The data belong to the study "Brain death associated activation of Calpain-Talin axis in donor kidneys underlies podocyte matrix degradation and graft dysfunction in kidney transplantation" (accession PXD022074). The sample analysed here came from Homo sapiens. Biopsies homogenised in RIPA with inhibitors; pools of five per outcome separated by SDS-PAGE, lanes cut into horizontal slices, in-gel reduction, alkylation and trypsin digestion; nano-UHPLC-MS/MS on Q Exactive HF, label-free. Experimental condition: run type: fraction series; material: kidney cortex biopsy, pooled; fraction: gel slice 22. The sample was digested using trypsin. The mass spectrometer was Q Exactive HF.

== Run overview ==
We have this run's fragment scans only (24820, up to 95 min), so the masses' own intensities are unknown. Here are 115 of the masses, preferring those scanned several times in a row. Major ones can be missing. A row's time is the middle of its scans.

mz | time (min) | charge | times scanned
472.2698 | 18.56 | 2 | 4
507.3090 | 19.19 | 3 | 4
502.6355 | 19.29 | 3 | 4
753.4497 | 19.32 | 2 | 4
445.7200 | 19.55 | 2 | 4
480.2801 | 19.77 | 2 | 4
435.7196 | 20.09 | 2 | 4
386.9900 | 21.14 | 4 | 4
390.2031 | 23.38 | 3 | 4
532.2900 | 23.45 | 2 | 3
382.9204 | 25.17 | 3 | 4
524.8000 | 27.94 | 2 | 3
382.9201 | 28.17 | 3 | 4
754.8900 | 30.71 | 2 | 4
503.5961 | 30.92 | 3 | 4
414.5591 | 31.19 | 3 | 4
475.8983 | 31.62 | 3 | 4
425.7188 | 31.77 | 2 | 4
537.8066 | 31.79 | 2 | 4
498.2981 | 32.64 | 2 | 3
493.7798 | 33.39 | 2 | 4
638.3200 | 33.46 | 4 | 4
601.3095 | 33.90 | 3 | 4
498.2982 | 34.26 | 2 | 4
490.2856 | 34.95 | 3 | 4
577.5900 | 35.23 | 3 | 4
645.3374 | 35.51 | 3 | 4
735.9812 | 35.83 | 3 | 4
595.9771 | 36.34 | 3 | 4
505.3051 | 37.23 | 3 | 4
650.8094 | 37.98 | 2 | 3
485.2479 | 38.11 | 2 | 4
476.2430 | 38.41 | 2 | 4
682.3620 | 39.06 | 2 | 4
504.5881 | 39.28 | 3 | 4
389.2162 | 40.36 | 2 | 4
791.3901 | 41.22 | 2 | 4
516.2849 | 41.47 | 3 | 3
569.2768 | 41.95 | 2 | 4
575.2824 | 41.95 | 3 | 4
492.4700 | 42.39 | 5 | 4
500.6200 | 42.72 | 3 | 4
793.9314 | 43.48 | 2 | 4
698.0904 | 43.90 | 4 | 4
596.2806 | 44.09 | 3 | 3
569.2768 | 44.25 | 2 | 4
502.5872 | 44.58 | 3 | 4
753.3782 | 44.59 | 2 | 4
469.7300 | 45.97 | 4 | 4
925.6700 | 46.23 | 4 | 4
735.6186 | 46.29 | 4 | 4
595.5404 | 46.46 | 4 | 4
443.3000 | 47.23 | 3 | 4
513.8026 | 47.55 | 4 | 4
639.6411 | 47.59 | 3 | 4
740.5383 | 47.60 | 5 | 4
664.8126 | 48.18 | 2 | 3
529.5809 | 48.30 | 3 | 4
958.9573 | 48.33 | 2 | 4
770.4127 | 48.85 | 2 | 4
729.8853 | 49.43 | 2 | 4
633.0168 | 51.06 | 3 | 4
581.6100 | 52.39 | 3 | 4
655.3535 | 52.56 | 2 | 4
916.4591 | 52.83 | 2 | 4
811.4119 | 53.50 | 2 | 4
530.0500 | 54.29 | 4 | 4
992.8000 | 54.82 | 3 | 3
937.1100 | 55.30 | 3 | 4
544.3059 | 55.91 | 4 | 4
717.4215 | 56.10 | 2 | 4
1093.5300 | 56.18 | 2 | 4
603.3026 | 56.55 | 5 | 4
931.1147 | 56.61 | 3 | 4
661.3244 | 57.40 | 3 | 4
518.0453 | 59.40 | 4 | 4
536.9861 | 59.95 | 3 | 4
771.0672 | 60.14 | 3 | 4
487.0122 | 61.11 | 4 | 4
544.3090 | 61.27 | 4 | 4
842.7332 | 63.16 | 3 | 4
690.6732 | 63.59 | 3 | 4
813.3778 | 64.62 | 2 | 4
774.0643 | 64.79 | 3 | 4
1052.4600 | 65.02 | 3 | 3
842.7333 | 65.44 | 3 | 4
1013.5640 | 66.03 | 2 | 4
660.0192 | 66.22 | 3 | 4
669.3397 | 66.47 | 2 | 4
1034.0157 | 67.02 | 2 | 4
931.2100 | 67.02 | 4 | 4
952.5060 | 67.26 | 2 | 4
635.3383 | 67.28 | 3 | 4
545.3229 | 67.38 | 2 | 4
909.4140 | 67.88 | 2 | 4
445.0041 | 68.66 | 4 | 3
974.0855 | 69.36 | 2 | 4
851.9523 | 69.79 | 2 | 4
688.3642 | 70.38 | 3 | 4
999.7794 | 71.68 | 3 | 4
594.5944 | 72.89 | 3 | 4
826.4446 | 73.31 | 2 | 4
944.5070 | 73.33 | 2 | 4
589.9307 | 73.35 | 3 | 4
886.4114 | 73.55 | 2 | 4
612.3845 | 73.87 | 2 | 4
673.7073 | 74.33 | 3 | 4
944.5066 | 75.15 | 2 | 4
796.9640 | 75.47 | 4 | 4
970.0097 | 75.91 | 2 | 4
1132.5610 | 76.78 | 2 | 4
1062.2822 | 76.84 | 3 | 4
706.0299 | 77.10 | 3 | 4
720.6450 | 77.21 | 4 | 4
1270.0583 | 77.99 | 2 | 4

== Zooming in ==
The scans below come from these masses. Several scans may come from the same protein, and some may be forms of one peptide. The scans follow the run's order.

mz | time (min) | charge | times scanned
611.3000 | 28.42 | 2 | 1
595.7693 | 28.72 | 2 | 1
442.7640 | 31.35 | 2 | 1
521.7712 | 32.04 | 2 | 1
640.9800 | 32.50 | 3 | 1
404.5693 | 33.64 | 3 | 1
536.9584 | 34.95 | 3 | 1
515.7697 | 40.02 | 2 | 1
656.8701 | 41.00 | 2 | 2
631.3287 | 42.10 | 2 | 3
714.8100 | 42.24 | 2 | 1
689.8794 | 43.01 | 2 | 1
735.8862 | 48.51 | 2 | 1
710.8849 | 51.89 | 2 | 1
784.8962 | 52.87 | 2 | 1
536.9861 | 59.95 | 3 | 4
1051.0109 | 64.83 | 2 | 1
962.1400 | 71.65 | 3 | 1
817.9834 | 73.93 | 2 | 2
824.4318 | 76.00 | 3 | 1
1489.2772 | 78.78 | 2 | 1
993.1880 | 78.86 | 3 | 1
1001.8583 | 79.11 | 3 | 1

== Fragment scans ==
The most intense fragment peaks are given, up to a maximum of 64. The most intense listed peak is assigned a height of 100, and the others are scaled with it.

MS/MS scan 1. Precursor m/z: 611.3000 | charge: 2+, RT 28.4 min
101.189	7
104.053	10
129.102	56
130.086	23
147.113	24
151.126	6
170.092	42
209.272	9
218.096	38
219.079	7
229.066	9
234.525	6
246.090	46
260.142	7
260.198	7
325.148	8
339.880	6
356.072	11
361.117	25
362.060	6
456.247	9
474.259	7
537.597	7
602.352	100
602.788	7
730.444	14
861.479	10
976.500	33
Candidate sequences:
* NMDMKPGSTLK (confidence 99%)
Protein: Galectin-2 (LGALS2, P05162)
Peak labels:
101.189	7	unassigned
104.053	10	immonium M
129.102	56	y1-H2O
130.086	23	y1-NH3
147.113	24	y1
151.126	6	unassigned
170.092	42	unassigned
209.272	9	unassigned
218.096	38	a2
219.079	7	unassigned
229.066	9	b2-NH3
234.525	6	unassigned
246.090	46	b2
260.142	7	MK internal
260.198	7	y2
325.148	8	unassigned
339.880	6	unassigned
356.072	11	unassigned
361.117	25	b3
362.060	6	unassigned
456.247	9	PGSTL internal
474.259	7	unassigned
537.597	7	unassigned
602.352	100	y6
602.788	7	precursor-NH3++
730.444	14	y7
861.479	10	y8
976.500	33	y9

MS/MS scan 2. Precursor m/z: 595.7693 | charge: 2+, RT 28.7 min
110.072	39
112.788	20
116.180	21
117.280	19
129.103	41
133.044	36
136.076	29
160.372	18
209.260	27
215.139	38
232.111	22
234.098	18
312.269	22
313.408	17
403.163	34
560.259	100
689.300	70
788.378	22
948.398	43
Candidate sequences:
* LEC(cam)VEPNC(cam)R(me) (confidence 85%)
Protein: Large ribosomal subunit protein eL42 (RPL36A, P83881) (or a close relative)
Peak labels:
110.072	39	unassigned
112.788	20	unassigned
116.180	21	unassigned
117.280	19	unassigned
129.103	41	unassigned
133.044	36	immonium C(cam)
136.076	29	unassigned
160.372	18	unassigned
209.260	27	unassigned
215.139	38	a2
232.111	22	unassigned
234.098	18	unassigned
312.269	22	unassigned
313.408	17	unassigned
403.163	34	b3
560.259	100	y4
689.300	70	y5
788.378	22	unassigned
948.398	43	y7

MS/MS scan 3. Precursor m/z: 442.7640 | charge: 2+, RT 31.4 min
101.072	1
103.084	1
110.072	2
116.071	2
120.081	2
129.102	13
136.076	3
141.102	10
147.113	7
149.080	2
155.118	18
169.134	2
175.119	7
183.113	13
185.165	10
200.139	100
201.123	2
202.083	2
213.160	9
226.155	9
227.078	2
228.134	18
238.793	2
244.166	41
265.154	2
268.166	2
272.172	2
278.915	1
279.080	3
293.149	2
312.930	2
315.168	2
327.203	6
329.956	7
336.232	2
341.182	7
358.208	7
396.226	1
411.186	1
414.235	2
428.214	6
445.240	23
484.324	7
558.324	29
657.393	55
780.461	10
Candidate sequences:
* NIVLSNPK (confidence 99%)
Protein: Enoyl-CoA hydratase domain-containing protein 3, mitochondrial (ECHDC3, Q96DC8)
Peak labels:
101.072	1	unassigned
103.084	1	unassigned
110.072	2	unassigned
116.071	2	unassigned
120.081	2	unassigned
129.102	13	y1-H2O
136.076	3	unassigned
141.102	10	unassigned
147.113	7	y1
149.080	2	unassigned
155.118	18	unassigned
169.134	2	unassigned
175.119	7	unassigned
183.113	13	LS-H2O internal
185.165	10	IV-CO internal
200.139	100	a2
201.123	2	LS internal
202.083	2	SN internal
213.160	9	IV internal
226.155	9	y2-H2O
227.078	2	unassigned
228.134	18	b2
238.793	2	unassigned
244.166	41	y2
265.154	2	unassigned
268.166	2	unassigned
272.172	2	unassigned
278.915	1	unassigned
279.080	3	unassigned
293.149	2	unassigned
312.930	2	unassigned
315.168	2	LSN internal
327.203	6	b3
329.956	7	unassigned
336.232	2	unassigned
341.182	7	y3-NH3
358.208	7	y3
396.226	1	unassigned
411.186	1	unassigned
414.235	2	VLSN internal
428.214	6	y4-NH3
445.240	23	y4
484.324	7	unassigned
558.324	29	y5
657.393	55	y6
780.461	10	unassigned

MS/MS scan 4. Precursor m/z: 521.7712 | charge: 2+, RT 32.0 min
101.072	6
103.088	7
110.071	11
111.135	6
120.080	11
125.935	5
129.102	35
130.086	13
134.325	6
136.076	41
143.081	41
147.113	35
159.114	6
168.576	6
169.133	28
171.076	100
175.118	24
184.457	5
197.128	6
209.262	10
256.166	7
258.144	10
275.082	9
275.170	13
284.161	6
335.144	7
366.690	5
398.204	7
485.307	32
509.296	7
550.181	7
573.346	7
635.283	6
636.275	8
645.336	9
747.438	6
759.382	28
Candidate sequences:
* (+26)-SGINC(cam)PIQK (confidence 85%)
Protein: NPC intracellular cholesterol transporter 2 (NPC2, P61916)
Peak labels:
101.072	6	immonium Q
103.088	7	unassigned
110.071	11	unassigned
111.135	6	unassigned
120.080	11	unassigned
125.935	5	unassigned
129.102	35	y1-H2O
130.086	13	y1-NH3
134.325	6	unassigned
136.076	41	unassigned
143.081	41	a2
147.113	35	y1
159.114	6	unassigned
168.576	6	unassigned
169.133	28	unassigned
171.076	100	b2
175.118	24	unassigned
184.457	5	unassigned
197.128	6	unassigned
209.262	10	unassigned
256.166	7	a3
258.144	10	y2-NH3
275.082	9	NC(cam) internal
275.170	13	y2
284.161	6	b3
335.144	7	unassigned
366.690	5	unassigned
398.204	7	b4
485.307	32	y4
509.296	7	unassigned
550.181	7	unassigned
573.346	7	unassigned
635.283	6	unassigned
636.275	8	unassigned
645.336	9	y5
747.438	6	unassigned
759.382	28	y6

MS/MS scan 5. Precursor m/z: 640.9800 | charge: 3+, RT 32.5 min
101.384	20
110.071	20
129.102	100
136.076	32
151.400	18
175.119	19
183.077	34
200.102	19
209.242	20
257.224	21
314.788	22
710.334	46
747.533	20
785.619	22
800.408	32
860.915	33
Candidate sequences:
* AQTTVTC(cam)TEKGWSPTPR with an M+1 precursor (confidence 90%)
Protein: Complement factor H-related protein 3 (CFHR3, Q02985)
Peak labels:
101.384	20	unassigned
110.071	20	unassigned
129.102	100	unassigned
136.076	32	unassigned
151.400	18	unassigned
175.119	19	y1
183.077	34	b2-NH3
200.102	19	b2
209.242	20	unassigned
257.224	21	unassigned
314.788	22	unassigned
710.334	46	y12++
747.533	20	unassigned
785.619	22	unassigned
800.408	32	y7
860.915	33	y15++

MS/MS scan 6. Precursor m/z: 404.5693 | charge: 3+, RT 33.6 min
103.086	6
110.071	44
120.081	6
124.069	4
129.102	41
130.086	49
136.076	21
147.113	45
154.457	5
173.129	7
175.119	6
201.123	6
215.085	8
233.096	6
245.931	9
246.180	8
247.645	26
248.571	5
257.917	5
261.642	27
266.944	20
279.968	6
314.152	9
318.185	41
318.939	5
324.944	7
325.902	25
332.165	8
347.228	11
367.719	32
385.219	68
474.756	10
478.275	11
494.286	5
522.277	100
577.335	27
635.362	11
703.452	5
Candidate sequences:
* RLDHIVMTVK (confidence 99%)
Protein: Glyoxalase domain-containing protein 5 (GLOD5, A6NK44)
Peak labels:
103.086	6	unassigned
110.071	44	immonium H
120.081	6	unassigned
124.069	4	unassigned
129.102	41	y1-H2O
130.086	49	y1-NH3
136.076	21	unassigned
147.113	45	y1
154.457	5	unassigned
173.129	7	TV-CO internal
175.119	6	unassigned
201.123	6	TV internal
215.085	8	MT-H2O internal
233.096	6	MT internal
245.931	9	unassigned
246.180	8	y2
247.645	26	unassigned
248.571	5	unassigned
257.917	5	unassigned
261.642	27	b4++
266.944	20	unassigned
279.968	6	unassigned
314.152	9	VMT-H2O internal
318.185	41	b5++
318.939	5	unassigned
324.944	7	unassigned
325.902	25	unassigned
332.165	8	VMT internal
347.228	11	y3
367.719	32	b6++
385.219	68	b3
474.756	10	b8-H2O++
478.275	11	unassigned
494.286	5	a4
522.277	100	b4
577.335	27	y5
635.362	11	b5
703.452	5	unassigned

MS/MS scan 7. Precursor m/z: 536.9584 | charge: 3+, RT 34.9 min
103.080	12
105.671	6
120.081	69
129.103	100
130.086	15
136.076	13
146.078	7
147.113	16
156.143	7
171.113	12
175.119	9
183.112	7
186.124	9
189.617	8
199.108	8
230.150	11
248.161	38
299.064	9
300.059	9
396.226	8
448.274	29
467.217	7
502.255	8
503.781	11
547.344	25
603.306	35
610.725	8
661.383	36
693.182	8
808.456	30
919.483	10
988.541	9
Candidate sequences:
* TKSTGGAPTFNVTVTK (confidence 99%)
Protein: Profilin-1 (PFN1, P07737)
Peak labels:
103.080	12	unassigned
105.671	6	unassigned
120.081	69	immonium F
129.103	100	y1-H2O
130.086	15	y1-NH3
136.076	13	unassigned
146.078	7	unassigned
147.113	16	y1
156.143	7	unassigned
171.113	12	PT-CO internal
175.119	9	unassigned
183.112	7	unassigned
186.124	9	unassigned
189.617	8	unassigned
199.108	8	PT internal
230.150	11	b2
248.161	38	y2
299.064	9	unassigned
300.059	9	unassigned
396.226	8	unassigned
448.274	29	y4
467.217	7	unassigned
502.255	8	unassigned
503.781	11	y9++
547.344	25	y5
603.306	35	b7
610.725	8	unassigned
661.383	36	y6
693.182	8	unassigned
808.456	30	y7
919.483	10	unassigned
988.541	9	y9-H2O

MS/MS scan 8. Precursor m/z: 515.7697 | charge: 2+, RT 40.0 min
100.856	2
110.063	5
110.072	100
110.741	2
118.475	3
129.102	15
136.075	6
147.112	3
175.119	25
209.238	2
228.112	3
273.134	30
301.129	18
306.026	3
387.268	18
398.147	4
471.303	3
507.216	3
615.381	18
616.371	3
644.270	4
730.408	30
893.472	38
Candidate sequences:
* HYDLDLVR (confidence 99%)
Protein: N-acylethanolamine-hydrolyzing acid amidase (NAAA, Q02083)
Peak labels:
100.856	2	unassigned
110.063	5	unassigned
110.072	100	immonium H
110.741	2	unassigned
118.475	3	unassigned
129.102	15	unassigned
136.075	6	immonium Y
147.112	3	unassigned
175.119	25	y1
209.238	2	unassigned
228.112	3	unassigned
273.134	30	a2
301.129	18	b2
306.026	3	unassigned
387.268	18	y3
398.147	4	b3-H2O
471.303	3	unassigned
507.216	3	unassigned
615.381	18	y5
616.371	3	unassigned
644.270	4	b5
730.408	30	y6
893.472	38	y7

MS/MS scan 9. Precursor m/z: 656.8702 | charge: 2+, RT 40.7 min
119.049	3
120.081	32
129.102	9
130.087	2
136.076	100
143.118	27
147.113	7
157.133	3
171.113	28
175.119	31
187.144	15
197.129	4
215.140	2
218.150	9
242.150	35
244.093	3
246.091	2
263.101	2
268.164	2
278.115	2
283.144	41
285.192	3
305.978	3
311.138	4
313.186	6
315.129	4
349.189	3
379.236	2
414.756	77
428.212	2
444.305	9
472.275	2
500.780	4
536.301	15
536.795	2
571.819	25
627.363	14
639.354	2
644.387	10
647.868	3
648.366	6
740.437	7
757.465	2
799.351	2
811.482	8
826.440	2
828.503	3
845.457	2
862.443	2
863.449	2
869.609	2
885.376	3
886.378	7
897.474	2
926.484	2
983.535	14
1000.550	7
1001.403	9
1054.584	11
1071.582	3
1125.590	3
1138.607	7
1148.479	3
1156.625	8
Candidate sequences:
* GLAAGDAIAEIRR (confidence 99%)
Protein: Dual specificity protein phosphatase 23 (DUSP23, Q9BVJ7)
Peak labels:
119.049	3	unassigned
120.081	32	unassigned
129.102	9	unassigned
130.087	2	unassigned
136.076	100	unassigned
143.118	27	a2
147.113	7	unassigned
157.133	3	unassigned
171.113	28	b2
175.119	31	y1
187.144	15	unassigned
197.129	4	unassigned
215.140	2	unassigned
218.150	9	unassigned
242.150	35	b3
244.093	3	AGD internal
246.091	2	unassigned
263.101	2	unassigned
268.164	2	unassigned
278.115	2	unassigned
283.144	41	unassigned
285.192	3	a4
305.978	3	unassigned
311.138	4	unassigned
313.186	6	b4
315.129	4	AAGD internal
349.189	3	unassigned
379.236	2	y6++
414.756	77	y7++
428.212	2	unassigned
444.305	9	y3
472.275	2	y8++
500.780	4	y9++
536.301	15	y10++
536.795	2	unassigned
571.819	25	y11++
627.363	14	y5-NH3
639.354	2	unassigned
644.387	10	y5
647.868	3	precursor-H2O++
648.366	6	precursor-NH3++
740.437	7	y6-NH3
757.465	2	y6
799.351	2	unassigned
811.482	8	y7-NH3
826.440	2	unassigned
828.503	3	y7
845.457	2	unassigned
862.443	2	unassigned
863.449	2	unassigned
869.609	2	unassigned
885.376	3	unassigned
886.378	7	unassigned
897.474	2	unassigned
926.484	2	unassigned
983.535	14	y9-NH3
1000.550	7	y9
1001.403	9	unassigned
1054.584	11	y10-NH3
1071.582	3	y10
1125.590	3	y11-NH3
1138.607	7	b12
1148.479	3	unassigned
1156.625	8	unassigned

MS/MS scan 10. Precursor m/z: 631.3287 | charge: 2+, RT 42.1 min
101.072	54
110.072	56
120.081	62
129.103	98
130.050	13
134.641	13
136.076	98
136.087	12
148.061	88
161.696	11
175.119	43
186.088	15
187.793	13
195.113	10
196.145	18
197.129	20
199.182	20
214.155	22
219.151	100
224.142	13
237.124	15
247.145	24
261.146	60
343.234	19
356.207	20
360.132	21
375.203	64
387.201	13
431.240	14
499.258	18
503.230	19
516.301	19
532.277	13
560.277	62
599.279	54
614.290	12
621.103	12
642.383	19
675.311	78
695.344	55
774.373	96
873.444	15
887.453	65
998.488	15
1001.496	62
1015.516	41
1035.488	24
Candidate sequences:
* FVQIVDEANAR (confidence 99%)
Protein: Dual specificity protein phosphatase 23 (DUSP23, Q9BVJ7)
Peak labels:
101.072	54	immonium Q
110.072	56	unassigned
120.081	62	immonium F
129.103	98	unassigned
130.050	13	unassigned
134.641	13	unassigned
136.076	98	unassigned
136.087	12	unassigned
148.061	88	unassigned
161.696	11	unassigned
175.119	43	y1
186.088	15	unassigned
187.793	13	unassigned
195.113	10	unassigned
196.145	18	unassigned
197.129	20	unassigned
199.182	20	unassigned
214.155	22	unassigned
219.151	100	a2
224.142	13	unassigned
237.124	15	unassigned
247.145	24	b2
261.146	60	unassigned
343.234	19	unassigned
356.207	20	unassigned
360.132	21	unassigned
375.203	64	b3
387.201	13	unassigned
431.240	14	y4
499.258	18	y9-H2O++
503.230	19	unassigned
516.301	19	unassigned
532.277	13	unassigned
560.277	62	y5
599.279	54	unassigned
614.290	12	unassigned
621.103	12	unassigned
642.383	19	unassigned
675.311	78	y6
695.344	55	unassigned
774.373	96	y7
873.444	15	unassigned
887.453	65	y8
998.488	15	b9-H2O
1001.496	62	unassigned
1015.516	41	y9
1035.488	24	unassigned

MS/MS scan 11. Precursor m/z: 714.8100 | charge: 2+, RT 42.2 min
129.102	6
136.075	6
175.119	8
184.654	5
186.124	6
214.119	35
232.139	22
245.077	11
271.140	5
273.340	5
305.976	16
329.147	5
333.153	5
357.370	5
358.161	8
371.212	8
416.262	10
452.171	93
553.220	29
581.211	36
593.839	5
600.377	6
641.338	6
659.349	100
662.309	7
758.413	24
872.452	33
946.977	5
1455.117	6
Candidate sequences: not identified

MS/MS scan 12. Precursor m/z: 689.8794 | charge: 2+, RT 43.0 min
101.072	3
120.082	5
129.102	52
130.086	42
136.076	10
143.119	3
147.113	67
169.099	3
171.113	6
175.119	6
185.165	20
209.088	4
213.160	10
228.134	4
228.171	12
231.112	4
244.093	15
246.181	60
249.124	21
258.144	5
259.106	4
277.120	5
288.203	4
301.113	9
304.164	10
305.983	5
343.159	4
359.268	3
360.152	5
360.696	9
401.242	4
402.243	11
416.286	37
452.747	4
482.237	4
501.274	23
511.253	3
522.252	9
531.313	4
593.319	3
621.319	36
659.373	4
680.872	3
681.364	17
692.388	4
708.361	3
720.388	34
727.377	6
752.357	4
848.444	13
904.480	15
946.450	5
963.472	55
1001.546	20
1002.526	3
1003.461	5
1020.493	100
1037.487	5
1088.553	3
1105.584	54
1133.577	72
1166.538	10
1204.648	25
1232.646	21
Candidate sequences:
* RFSMVVQDGIVK (confidence 99%)
Protein: Peroxiredoxin-5, mitochondrial (PRDX5, P30044)
Peak labels:
101.072	3	immonium Q
120.082	5	immonium F
129.102	52	y1-H2O
130.086	42	y1-NH3
136.076	10	unassigned
143.119	3	GI-CO internal
147.113	67	y1
169.099	3	unassigned
171.113	6	GI internal
175.119	6	unassigned
185.165	20	IV-CO internal
209.088	4	unassigned
213.160	10	IV internal
228.134	4	VQ internal
228.171	12	y2-H2O
231.112	4	unassigned
244.093	15	QD internal
246.181	60	y2
249.124	21	unassigned
258.144	5	unassigned
259.106	4	unassigned
277.120	5	unassigned
288.203	4	unassigned
301.113	9	QDG internal
304.164	10	unassigned
305.983	5	unassigned
343.159	4	VQD internal
359.268	3	y3
360.152	5	unassigned
360.696	9	b6++
401.242	4	unassigned
402.243	11	unassigned
416.286	37	y4
452.747	4	unassigned
482.237	4	b8++
501.274	23	unassigned
511.253	3	unassigned
522.252	9	b4
531.313	4	y5
593.319	3	a5
621.319	36	b5
659.373	4	y6
680.872	3	precursor-H2O++
681.364	17	precursor-NH3++
692.388	4	a6
708.361	3	unassigned
720.388	34	b6
727.377	6	unassigned
752.357	4	unassigned
848.444	13	b7
904.480	15	unassigned
946.450	5	b8-NH3
963.472	55	b8
1001.546	20	unassigned
1002.526	3	unassigned
1003.461	5	b9-NH3
1020.493	100	b9
1037.487	5	unassigned
1088.553	3	unassigned
1105.584	54	a10
1133.577	72	b10
1166.538	10	unassigned
1204.648	25	y11-H2O
1232.646	21	b11

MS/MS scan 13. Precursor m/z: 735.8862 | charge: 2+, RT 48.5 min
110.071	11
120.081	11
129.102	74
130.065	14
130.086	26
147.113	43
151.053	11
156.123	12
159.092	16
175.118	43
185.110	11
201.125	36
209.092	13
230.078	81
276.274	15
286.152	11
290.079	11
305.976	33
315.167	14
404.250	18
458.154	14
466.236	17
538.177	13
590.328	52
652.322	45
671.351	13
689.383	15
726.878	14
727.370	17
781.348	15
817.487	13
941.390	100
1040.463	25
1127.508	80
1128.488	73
Candidate sequences: unidentified

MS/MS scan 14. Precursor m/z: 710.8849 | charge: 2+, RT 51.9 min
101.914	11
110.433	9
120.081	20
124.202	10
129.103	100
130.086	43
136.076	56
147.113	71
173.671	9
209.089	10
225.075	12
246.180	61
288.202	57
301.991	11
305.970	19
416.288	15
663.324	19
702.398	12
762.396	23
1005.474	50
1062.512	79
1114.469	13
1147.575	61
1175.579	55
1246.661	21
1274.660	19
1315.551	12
Candidate sequences:
* (ac)-RFSMVVQDGIVK (confidence 40%)
Protein: Peroxiredoxin-5, mitochondrial (PRDX5, P30044), if the peptide is right
Peak labels:
101.914	11	unassigned
110.433	9	unassigned
120.081	20	immonium F
124.202	10	unassigned
129.103	100	y1-H2O
130.086	43	y1-NH3
136.076	56	unassigned
147.113	71	y1
173.671	9	unassigned
209.089	10	unassigned
225.075	12	unassigned
246.180	61	y2
288.202	57	unassigned
301.991	11	unassigned
305.970	19	unassigned
416.288	15	y4
663.324	19	b5
702.398	12	unassigned
762.396	23	b6
1005.474	50	b8
1062.512	79	b9
1114.469	13	unassigned
1147.575	61	unassigned
1175.579	55	b10
1246.661	21	a11
1274.660	19	b11
1315.551	12	unassigned

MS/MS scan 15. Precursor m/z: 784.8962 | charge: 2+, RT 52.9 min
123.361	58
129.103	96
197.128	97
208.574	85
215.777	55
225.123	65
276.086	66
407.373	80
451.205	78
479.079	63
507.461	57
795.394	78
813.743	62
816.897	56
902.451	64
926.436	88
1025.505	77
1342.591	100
Candidate sequences:
* ILGMEVMTFKEDR (confidence 90%)
Protein: Glyoxalase domain-containing protein 5 (GLOD5, A6NK44)
Peak labels:
123.361	58	unassigned
129.103	96	unassigned
197.128	97	unassigned
208.574	85	unassigned
215.777	55	unassigned
225.123	65	unassigned
276.086	66	unassigned
407.373	80	unassigned
451.205	78	unassigned
479.079	63	unassigned
507.461	57	unassigned
795.394	78	y6
813.743	62	unassigned
816.897	56	unassigned
902.451	64	unassigned
926.436	88	y7
1025.505	77	y8
1342.591	100	y11

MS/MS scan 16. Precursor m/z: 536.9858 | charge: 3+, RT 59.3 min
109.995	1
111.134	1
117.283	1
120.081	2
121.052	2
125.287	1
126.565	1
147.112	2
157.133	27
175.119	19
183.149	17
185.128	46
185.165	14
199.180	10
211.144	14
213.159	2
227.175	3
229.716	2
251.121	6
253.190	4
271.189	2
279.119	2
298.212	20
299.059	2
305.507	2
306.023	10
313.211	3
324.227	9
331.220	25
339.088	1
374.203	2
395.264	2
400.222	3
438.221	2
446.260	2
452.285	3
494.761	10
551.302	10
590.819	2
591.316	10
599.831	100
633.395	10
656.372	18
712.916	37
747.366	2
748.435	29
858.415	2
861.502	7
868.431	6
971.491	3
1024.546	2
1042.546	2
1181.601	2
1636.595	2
Candidate sequences:
* IALLPLLQAETDRR (confidence 99%)
Protein: NADH dehydrogenase [ubiquinone] 1 alpha subcomplex subunit 13 (NDUFA13, Q9P0J0)
Peak labels:
109.995	1	unassigned
111.134	1	unassigned
117.283	1	unassigned
120.081	2	unassigned
121.052	2	unassigned
125.287	1	unassigned
126.565	1	unassigned
147.112	2	unassigned
157.133	27	a2
175.119	19	y1
183.149	17	LP-CO internal
185.128	46	b2
185.165	14	unassigned
199.180	10	LL-CO internal
211.144	14	LP internal
213.159	2	unassigned
227.175	3	LL internal
229.716	2	unassigned
251.121	6	unassigned
253.190	4	unassigned
271.189	2	unassigned
279.119	2	unassigned
298.212	20	b3
299.059	2	unassigned
305.507	2	unassigned
306.023	10	unassigned
313.211	3	y2-H2O
324.227	9	LLP internal
331.220	25	y2
339.088	1	unassigned
374.203	2	unassigned
395.264	2	ALLP internal
400.222	3	unassigned
438.221	2	y7++
446.260	2	unassigned
452.285	3	PLLQ internal
494.761	10	y8++
551.302	10	y9++
590.819	2	y10-H2O++
591.316	10	y10-NH3++
599.831	100	y10++
633.395	10	unassigned
656.372	18	y11++
712.916	37	y12++
747.366	2	y6
748.435	29	y13++
858.415	2	y7-NH3
861.502	7	unassigned
868.431	6	unassigned
971.491	3	y8-NH3
1024.546	2	unassigned
1042.546	2	unassigned
1181.601	2	unassigned
1636.595	2	unassigned

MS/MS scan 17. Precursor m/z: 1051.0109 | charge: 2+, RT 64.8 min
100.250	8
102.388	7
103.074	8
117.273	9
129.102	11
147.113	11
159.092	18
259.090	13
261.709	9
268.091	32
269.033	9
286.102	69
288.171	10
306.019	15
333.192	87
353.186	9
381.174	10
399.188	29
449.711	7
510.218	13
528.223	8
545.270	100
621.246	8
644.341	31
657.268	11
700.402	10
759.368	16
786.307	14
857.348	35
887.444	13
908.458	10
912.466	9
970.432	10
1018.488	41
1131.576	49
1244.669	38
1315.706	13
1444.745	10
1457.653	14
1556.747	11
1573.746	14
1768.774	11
Candidate sequences:
* (ac)-ENLEEEAIIMKDVPDWK (confidence 85%)
Protein: NADH dehydrogenase [ubiquinone] 1 alpha subcomplex subunit 13 (NDUFA13, Q9P0J0)
Peak labels:
100.250	8	unassigned
102.388	7	unassigned
103.074	8	unassigned
117.273	9	unassigned
129.102	11	y1-H2O
147.113	11	y1
159.092	18	immonium W
259.090	13	EE internal
261.709	9	unassigned
268.091	32	b2-H2O
269.033	9	unassigned
286.102	69	b2
288.171	10	unassigned
306.019	15	unassigned
333.192	87	y2
353.186	9	unassigned
381.174	10	b3-H2O
399.188	29	b3
449.711	7	unassigned
510.218	13	b4-H2O
528.223	8	b4
545.270	100	y4
621.246	8	unassigned
644.341	31	y5
657.268	11	b5
700.402	10	unassigned
759.368	16	y6
786.307	14	b6
857.348	35	b7
887.444	13	unassigned
908.458	10	y15++
912.466	9	unassigned
970.432	10	b8
1018.488	41	y8
1131.576	49	y9
1244.669	38	y10
1315.706	13	y11
1444.745	10	y12
1457.653	14	unassigned
1556.747	11	b13
1573.746	14	unassigned
1768.774	11	unassigned

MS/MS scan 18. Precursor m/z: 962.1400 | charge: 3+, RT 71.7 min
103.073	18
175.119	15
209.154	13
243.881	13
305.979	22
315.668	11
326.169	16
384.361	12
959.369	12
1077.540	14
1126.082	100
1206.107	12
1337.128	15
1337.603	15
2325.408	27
Candidate sequences:
* IPDFC(cam)PPAPDQIDRFVQIVDEANAR with an M+1 precursor (confidence 90%)
Protein: Dual specificity protein phosphatase 23 (DUSP23, Q9BVJ7)
Peak labels:
103.073	18	unassigned
175.119	15	y1
209.154	13	unassigned
243.881	13	unassigned
305.979	22	unassigned
315.668	11	unassigned
326.169	16	b3
384.361	12	unassigned
959.369	12	unassigned
1077.540	14	y19++
1126.082	100	y20++
1206.107	12	y21++
1337.128	15	y23++
1337.603	15	unassigned
2325.408	27	unassigned

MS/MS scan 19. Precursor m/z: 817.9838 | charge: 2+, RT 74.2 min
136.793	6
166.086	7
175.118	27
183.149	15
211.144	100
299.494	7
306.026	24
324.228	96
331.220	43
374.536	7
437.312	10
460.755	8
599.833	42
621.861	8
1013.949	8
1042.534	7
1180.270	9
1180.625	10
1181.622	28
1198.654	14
Candidate sequences:
* (+26)-IALLPLLQAETDRR (confidence 40%)
Protein: NADH dehydrogenase [ubiquinone] 1 alpha subcomplex subunit 13 (NDUFA13, Q9P0J0), if the peptide is right
Peak labels:
136.793	6	unassigned
166.086	7	unassigned
175.118	27	y1
183.149	15	a2
211.144	100	b2
299.494	7	unassigned
306.026	24	unassigned
324.228	96	b3
331.220	43	y2
374.536	7	unassigned
437.312	10	b4
460.755	8	unassigned
599.833	42	y10++
621.861	8	unassigned
1013.949	8	unassigned
1042.534	7	unassigned
1180.270	9	unassigned
1180.625	10	unassigned
1181.622	28	y10-NH3
1198.654	14	y10

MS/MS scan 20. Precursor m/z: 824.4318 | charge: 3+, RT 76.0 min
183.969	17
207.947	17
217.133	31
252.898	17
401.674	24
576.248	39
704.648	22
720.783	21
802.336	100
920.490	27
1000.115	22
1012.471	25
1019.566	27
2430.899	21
Candidate sequences:
* (+26)-AVVHGILM(ox)GVPVPFPIPEPDGC(cam)K (confidence 25%)
Protein: NPC intracellular cholesterol transporter 2 (NPC2, P61916), if the peptide is right
Peak labels:
183.969	17	unassigned
207.947	17	unassigned
217.133	31	b4++
252.898	17	unassigned
401.674	24	y7++
576.248	39	y5
704.648	22	unassigned
720.783	21	unassigned
802.336	100	y7
920.490	27	b9
1000.115	22	unassigned
1012.471	25	y9
1019.566	27	b10
2430.899	21	unassigned

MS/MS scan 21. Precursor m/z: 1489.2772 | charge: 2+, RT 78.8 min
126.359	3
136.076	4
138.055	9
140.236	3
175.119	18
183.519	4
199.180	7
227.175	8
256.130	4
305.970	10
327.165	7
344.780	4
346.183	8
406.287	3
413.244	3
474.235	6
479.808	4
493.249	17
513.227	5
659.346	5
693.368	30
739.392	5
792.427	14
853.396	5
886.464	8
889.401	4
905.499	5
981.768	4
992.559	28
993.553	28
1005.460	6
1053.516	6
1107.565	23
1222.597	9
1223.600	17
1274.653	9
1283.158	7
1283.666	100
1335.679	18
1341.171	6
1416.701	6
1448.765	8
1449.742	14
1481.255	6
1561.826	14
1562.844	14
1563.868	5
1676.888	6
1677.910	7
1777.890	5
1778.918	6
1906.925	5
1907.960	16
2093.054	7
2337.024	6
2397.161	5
Candidate sequences:
* LLADPTGAFGKETDLLLDDSLVSIFGNR (confidence 99%)
Protein: Peroxiredoxin-5, mitochondrial (PRDX5, P30044)
Peak labels:
126.359	3	unassigned
136.076	4	unassigned
138.055	9	unassigned
140.236	3	unassigned
175.119	18	y1
183.519	4	unassigned
199.180	7	a2
227.175	8	b2
256.130	4	PTG internal
305.970	10	unassigned
327.165	7	PTGA internal
344.780	4	unassigned
346.183	8	y3
406.287	3	unassigned
413.244	3	b4
474.235	6	PTGAF internal
479.808	4	unassigned
493.249	17	y4
513.227	5	unassigned
659.346	5	unassigned
693.368	30	y6
739.392	5	b8
792.427	14	y7
853.396	5	unassigned
886.464	8	b9
889.401	4	unassigned
905.499	5	unassigned
981.768	4	unassigned
992.559	28	y9
993.553	28	unassigned
1005.460	6	unassigned
1053.516	6	unassigned
1107.565	23	y10
1222.597	9	y11
1223.600	17	unassigned
1274.653	9	y24-NH3++
1283.158	7	y24++
1283.666	100	b13-H2O
1335.679	18	y12
1341.171	6	unassigned
1416.701	6	b14
1448.765	8	y13
1449.742	14	unassigned
1481.255	6	unassigned
1561.826	14	unassigned
1562.844	14	unassigned
1563.868	5	unassigned
1676.888	6	y15
1677.910	7	unassigned
1777.890	5	unassigned
1778.918	6	unassigned
1906.925	5	unassigned
1907.960	16	unassigned
2093.054	7	unassigned
2337.024	6	unassigned
2397.161	5	unassigned

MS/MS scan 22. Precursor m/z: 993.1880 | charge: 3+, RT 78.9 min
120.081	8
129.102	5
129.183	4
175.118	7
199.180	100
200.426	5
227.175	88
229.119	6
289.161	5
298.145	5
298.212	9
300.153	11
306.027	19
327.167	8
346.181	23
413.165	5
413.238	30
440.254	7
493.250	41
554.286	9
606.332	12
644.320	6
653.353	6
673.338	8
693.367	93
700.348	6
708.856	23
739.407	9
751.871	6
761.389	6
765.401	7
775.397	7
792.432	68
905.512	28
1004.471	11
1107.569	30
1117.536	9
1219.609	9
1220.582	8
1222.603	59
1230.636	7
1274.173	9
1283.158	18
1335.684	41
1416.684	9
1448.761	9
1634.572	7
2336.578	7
Same neutral mass as scan 21, at another charge and at about the same time. Shared peaks include scan 21's y4, y6, y7, y10, y11, y12, y13 and y24++.
Candidate sequences:
* LLADPTGAFGKETDLLLDDSLVSIFGNR (confidence 99%)
Protein: Peroxiredoxin-5, mitochondrial (PRDX5, P30044)
Peak labels:
120.081	8	immonium F
129.102	5	unassigned
129.183	4	unassigned
175.118	7	y1
199.180	100	a2
200.426	5	unassigned
227.175	88	b2
229.119	6	DL internal
289.161	5	y2
298.145	5	unassigned
298.212	9	b3
300.153	11	LAD internal
306.027	19	unassigned
327.167	8	PTGA internal
346.181	23	y3
413.165	5	unassigned
413.238	30	b4
440.254	7	unassigned
493.250	41	y4
554.286	9	y10++
606.332	12	y5
644.320	6	unassigned
653.353	6	unassigned
673.338	8	unassigned
693.367	93	y6
700.348	6	b14-NH3++
708.856	23	b14++
739.407	9	unassigned
751.871	6	unassigned
761.389	6	unassigned
765.401	7	b15++
775.397	7	y7-NH3
792.432	68	y7
905.512	28	y8
1004.471	11	unassigned
1107.569	30	y10
1117.536	9	unassigned
1219.609	9	unassigned
1220.582	8	unassigned
1222.603	59	y11
1230.636	7	unassigned
1274.173	9	unassigned
1283.158	18	y24++
1335.684	41	y12
1416.684	9	b14
1448.761	9	y13
1634.572	7	unassigned
2336.578	7	unassigned

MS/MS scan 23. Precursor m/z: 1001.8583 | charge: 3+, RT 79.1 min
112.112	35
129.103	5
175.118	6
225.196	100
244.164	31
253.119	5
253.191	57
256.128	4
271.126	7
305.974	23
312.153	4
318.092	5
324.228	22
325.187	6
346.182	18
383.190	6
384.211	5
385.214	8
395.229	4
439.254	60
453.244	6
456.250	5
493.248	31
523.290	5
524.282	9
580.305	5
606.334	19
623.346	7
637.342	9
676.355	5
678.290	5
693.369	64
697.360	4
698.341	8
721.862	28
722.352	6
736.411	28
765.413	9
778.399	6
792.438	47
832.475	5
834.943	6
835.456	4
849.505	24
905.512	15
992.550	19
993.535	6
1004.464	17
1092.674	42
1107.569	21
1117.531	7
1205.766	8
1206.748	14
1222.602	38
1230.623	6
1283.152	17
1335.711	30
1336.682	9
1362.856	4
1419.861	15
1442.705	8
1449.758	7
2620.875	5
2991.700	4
Compared with scan 22, the neutral mass is about 26.01 Da heavier. Shared peaks include scan 22's y5, y6, y7, y8, y10, y11, y12 and y24++. Moved by the same mass, divided by the ion's charge: scan 22's b2 to 253.191, b3 to 324.228, b4 to 439.254, b14 to 1442.705, b14++ to 721.862.
Candidate sequences:
* (+26)-LLADPTGAFGKETDLLLDDSLVSIFGNR (confidence 85%)
Protein: Peroxiredoxin-5, mitochondrial (PRDX5, P30044)
Peak labels:
112.112	35	a1
129.103	5	unassigned
175.118	6	y1
225.196	100	a2
244.164	31	unassigned
253.119	5	unassigned
253.191	57	b2
256.128	4	PTG internal
271.126	7	unassigned
305.974	23	unassigned
312.153	4	unassigned
318.092	5	DDS internal
324.228	22	b3
325.187	6	unassigned
346.182	18	y3
383.190	6	unassigned
384.211	5	unassigned
385.214	8	unassigned
395.229	4	unassigned
439.254	60	b4
453.244	6	unassigned
456.250	5	unassigned
493.248	31	y4
523.290	5	unassigned
524.282	9	unassigned
580.305	5	unassigned
606.334	19	y5
623.346	7	unassigned
637.342	9	unassigned
676.355	5	b7-H2O
678.290	5	unassigned
693.369	64	y6
697.360	4	unassigned
698.341	8	unassigned
721.862	28	b14++
722.352	6	unassigned
736.411	28	unassigned
765.413	9	b8
778.399	6	b15++
792.438	47	y7
832.475	5	unassigned
834.943	6	b16++
835.456	4	unassigned
849.505	24	unassigned
905.512	15	y8
992.550	19	y9
993.535	6	unassigned
1004.464	17	unassigned
1092.674	42	unassigned
1107.569	21	y10
1117.531	7	unassigned
1205.766	8	unassigned
1206.748	14	unassigned
1222.602	38	y11
1230.623	6	unassigned
1283.152	17	y24++
1335.711	30	y12
1336.682	9	unassigned
1362.856	4	unassigned
1419.861	15	unassigned
1442.705	8	b14
1449.758	7	unassigned
2620.875	5	unassigned
2991.700	4	unassigned

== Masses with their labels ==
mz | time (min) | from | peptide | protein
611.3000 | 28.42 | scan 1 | NMDMKPGSTLK | LGALS2
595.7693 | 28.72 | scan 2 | LEC(cam)VEPNC(cam)R(me) | RPL36A (or a close relative)
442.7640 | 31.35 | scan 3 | NIVLSNPK | ECHDC3
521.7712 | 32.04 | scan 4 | (+26)-SGINC(cam)PIQK | NPC2
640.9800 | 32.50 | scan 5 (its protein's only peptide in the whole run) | AQTTVTC(cam)TEKGWSPTPR with an M+1 precursor | CFHR3 (rests on one peptide)
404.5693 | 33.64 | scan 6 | RLDHIVMTVK | GLOD5
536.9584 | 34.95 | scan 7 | TKSTGGAPTFNVTVTK | PFN1
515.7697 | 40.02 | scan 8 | HYDLDLVR | NAAA
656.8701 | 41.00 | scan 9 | GLAAGDAIAEIRR | DUSP23
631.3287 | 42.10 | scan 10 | FVQIVDEANAR | DUSP23
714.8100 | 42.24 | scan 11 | no label | -
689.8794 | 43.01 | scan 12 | RFSMVVQDGIVK | PRDX5
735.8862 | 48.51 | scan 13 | no label | -
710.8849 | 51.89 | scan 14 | (ac)-RFSMVVQDGIVK (only a guess) | PRDX5, if the peptide is right
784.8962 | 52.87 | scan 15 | ILGMEVMTFKEDR | GLOD5
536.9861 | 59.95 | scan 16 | IALLPLLQAETDRR | NDUFA13
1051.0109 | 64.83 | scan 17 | (ac)-ENLEEEAIIMKDVPDWK | NDUFA13
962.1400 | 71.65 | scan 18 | IPDFC(cam)PPAPDQIDRFVQIVDEANAR with an M+1 precursor | DUSP23
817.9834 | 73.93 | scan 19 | (+26)-IALLPLLQAETDRR (only a guess) | NDUFA13, if the peptide is right
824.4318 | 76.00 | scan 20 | (+26)-AVVHGILM(ox)GVPVPFPIPEPDGC(cam)K (only a guess) | NPC2, if the peptide is right
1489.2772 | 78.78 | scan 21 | LLADPTGAFGKETDLLLDDSLVSIFGNR | PRDX5
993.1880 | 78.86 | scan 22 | LLADPTGAFGKETDLLLDDSLVSIFGNR | PRDX5
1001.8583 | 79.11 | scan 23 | (+26)-LLADPTGAFGKETDLLLDDSLVSIFGNR | PRDX5

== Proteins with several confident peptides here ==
- Scans 6 and 15: 2 peptides of Glyoxalase domain-containing protein 5 (GLOD5, A6NK44). These scans cover residues 37-46 and 58-70 of its 160 residues.
- Scans 9, 10 and 18: 3 peptides of Dual specificity protein phosphatase 23 (DUSP23, Q9BVJ7). These scans cover residues 63-87 and 115-127 of its 150 residues.
- Scans 12, 21, 22 and 23: 2 peptides of Peroxiredoxin-5, mitochondrial (PRDX5, P30044). These scans cover residues 149-176 and 180-191 of its 214 residues. Scan 14 may belong here too.
- Scans 16 and 17: 2 peptides of NADH dehydrogenase [ubiquinone] 1 alpha subcomplex subunit 13 (NDUFA13, Q9P0J0). These scans cover residues 69-82 and 89-105 of its 144 residues. Scan 19 may belong here too.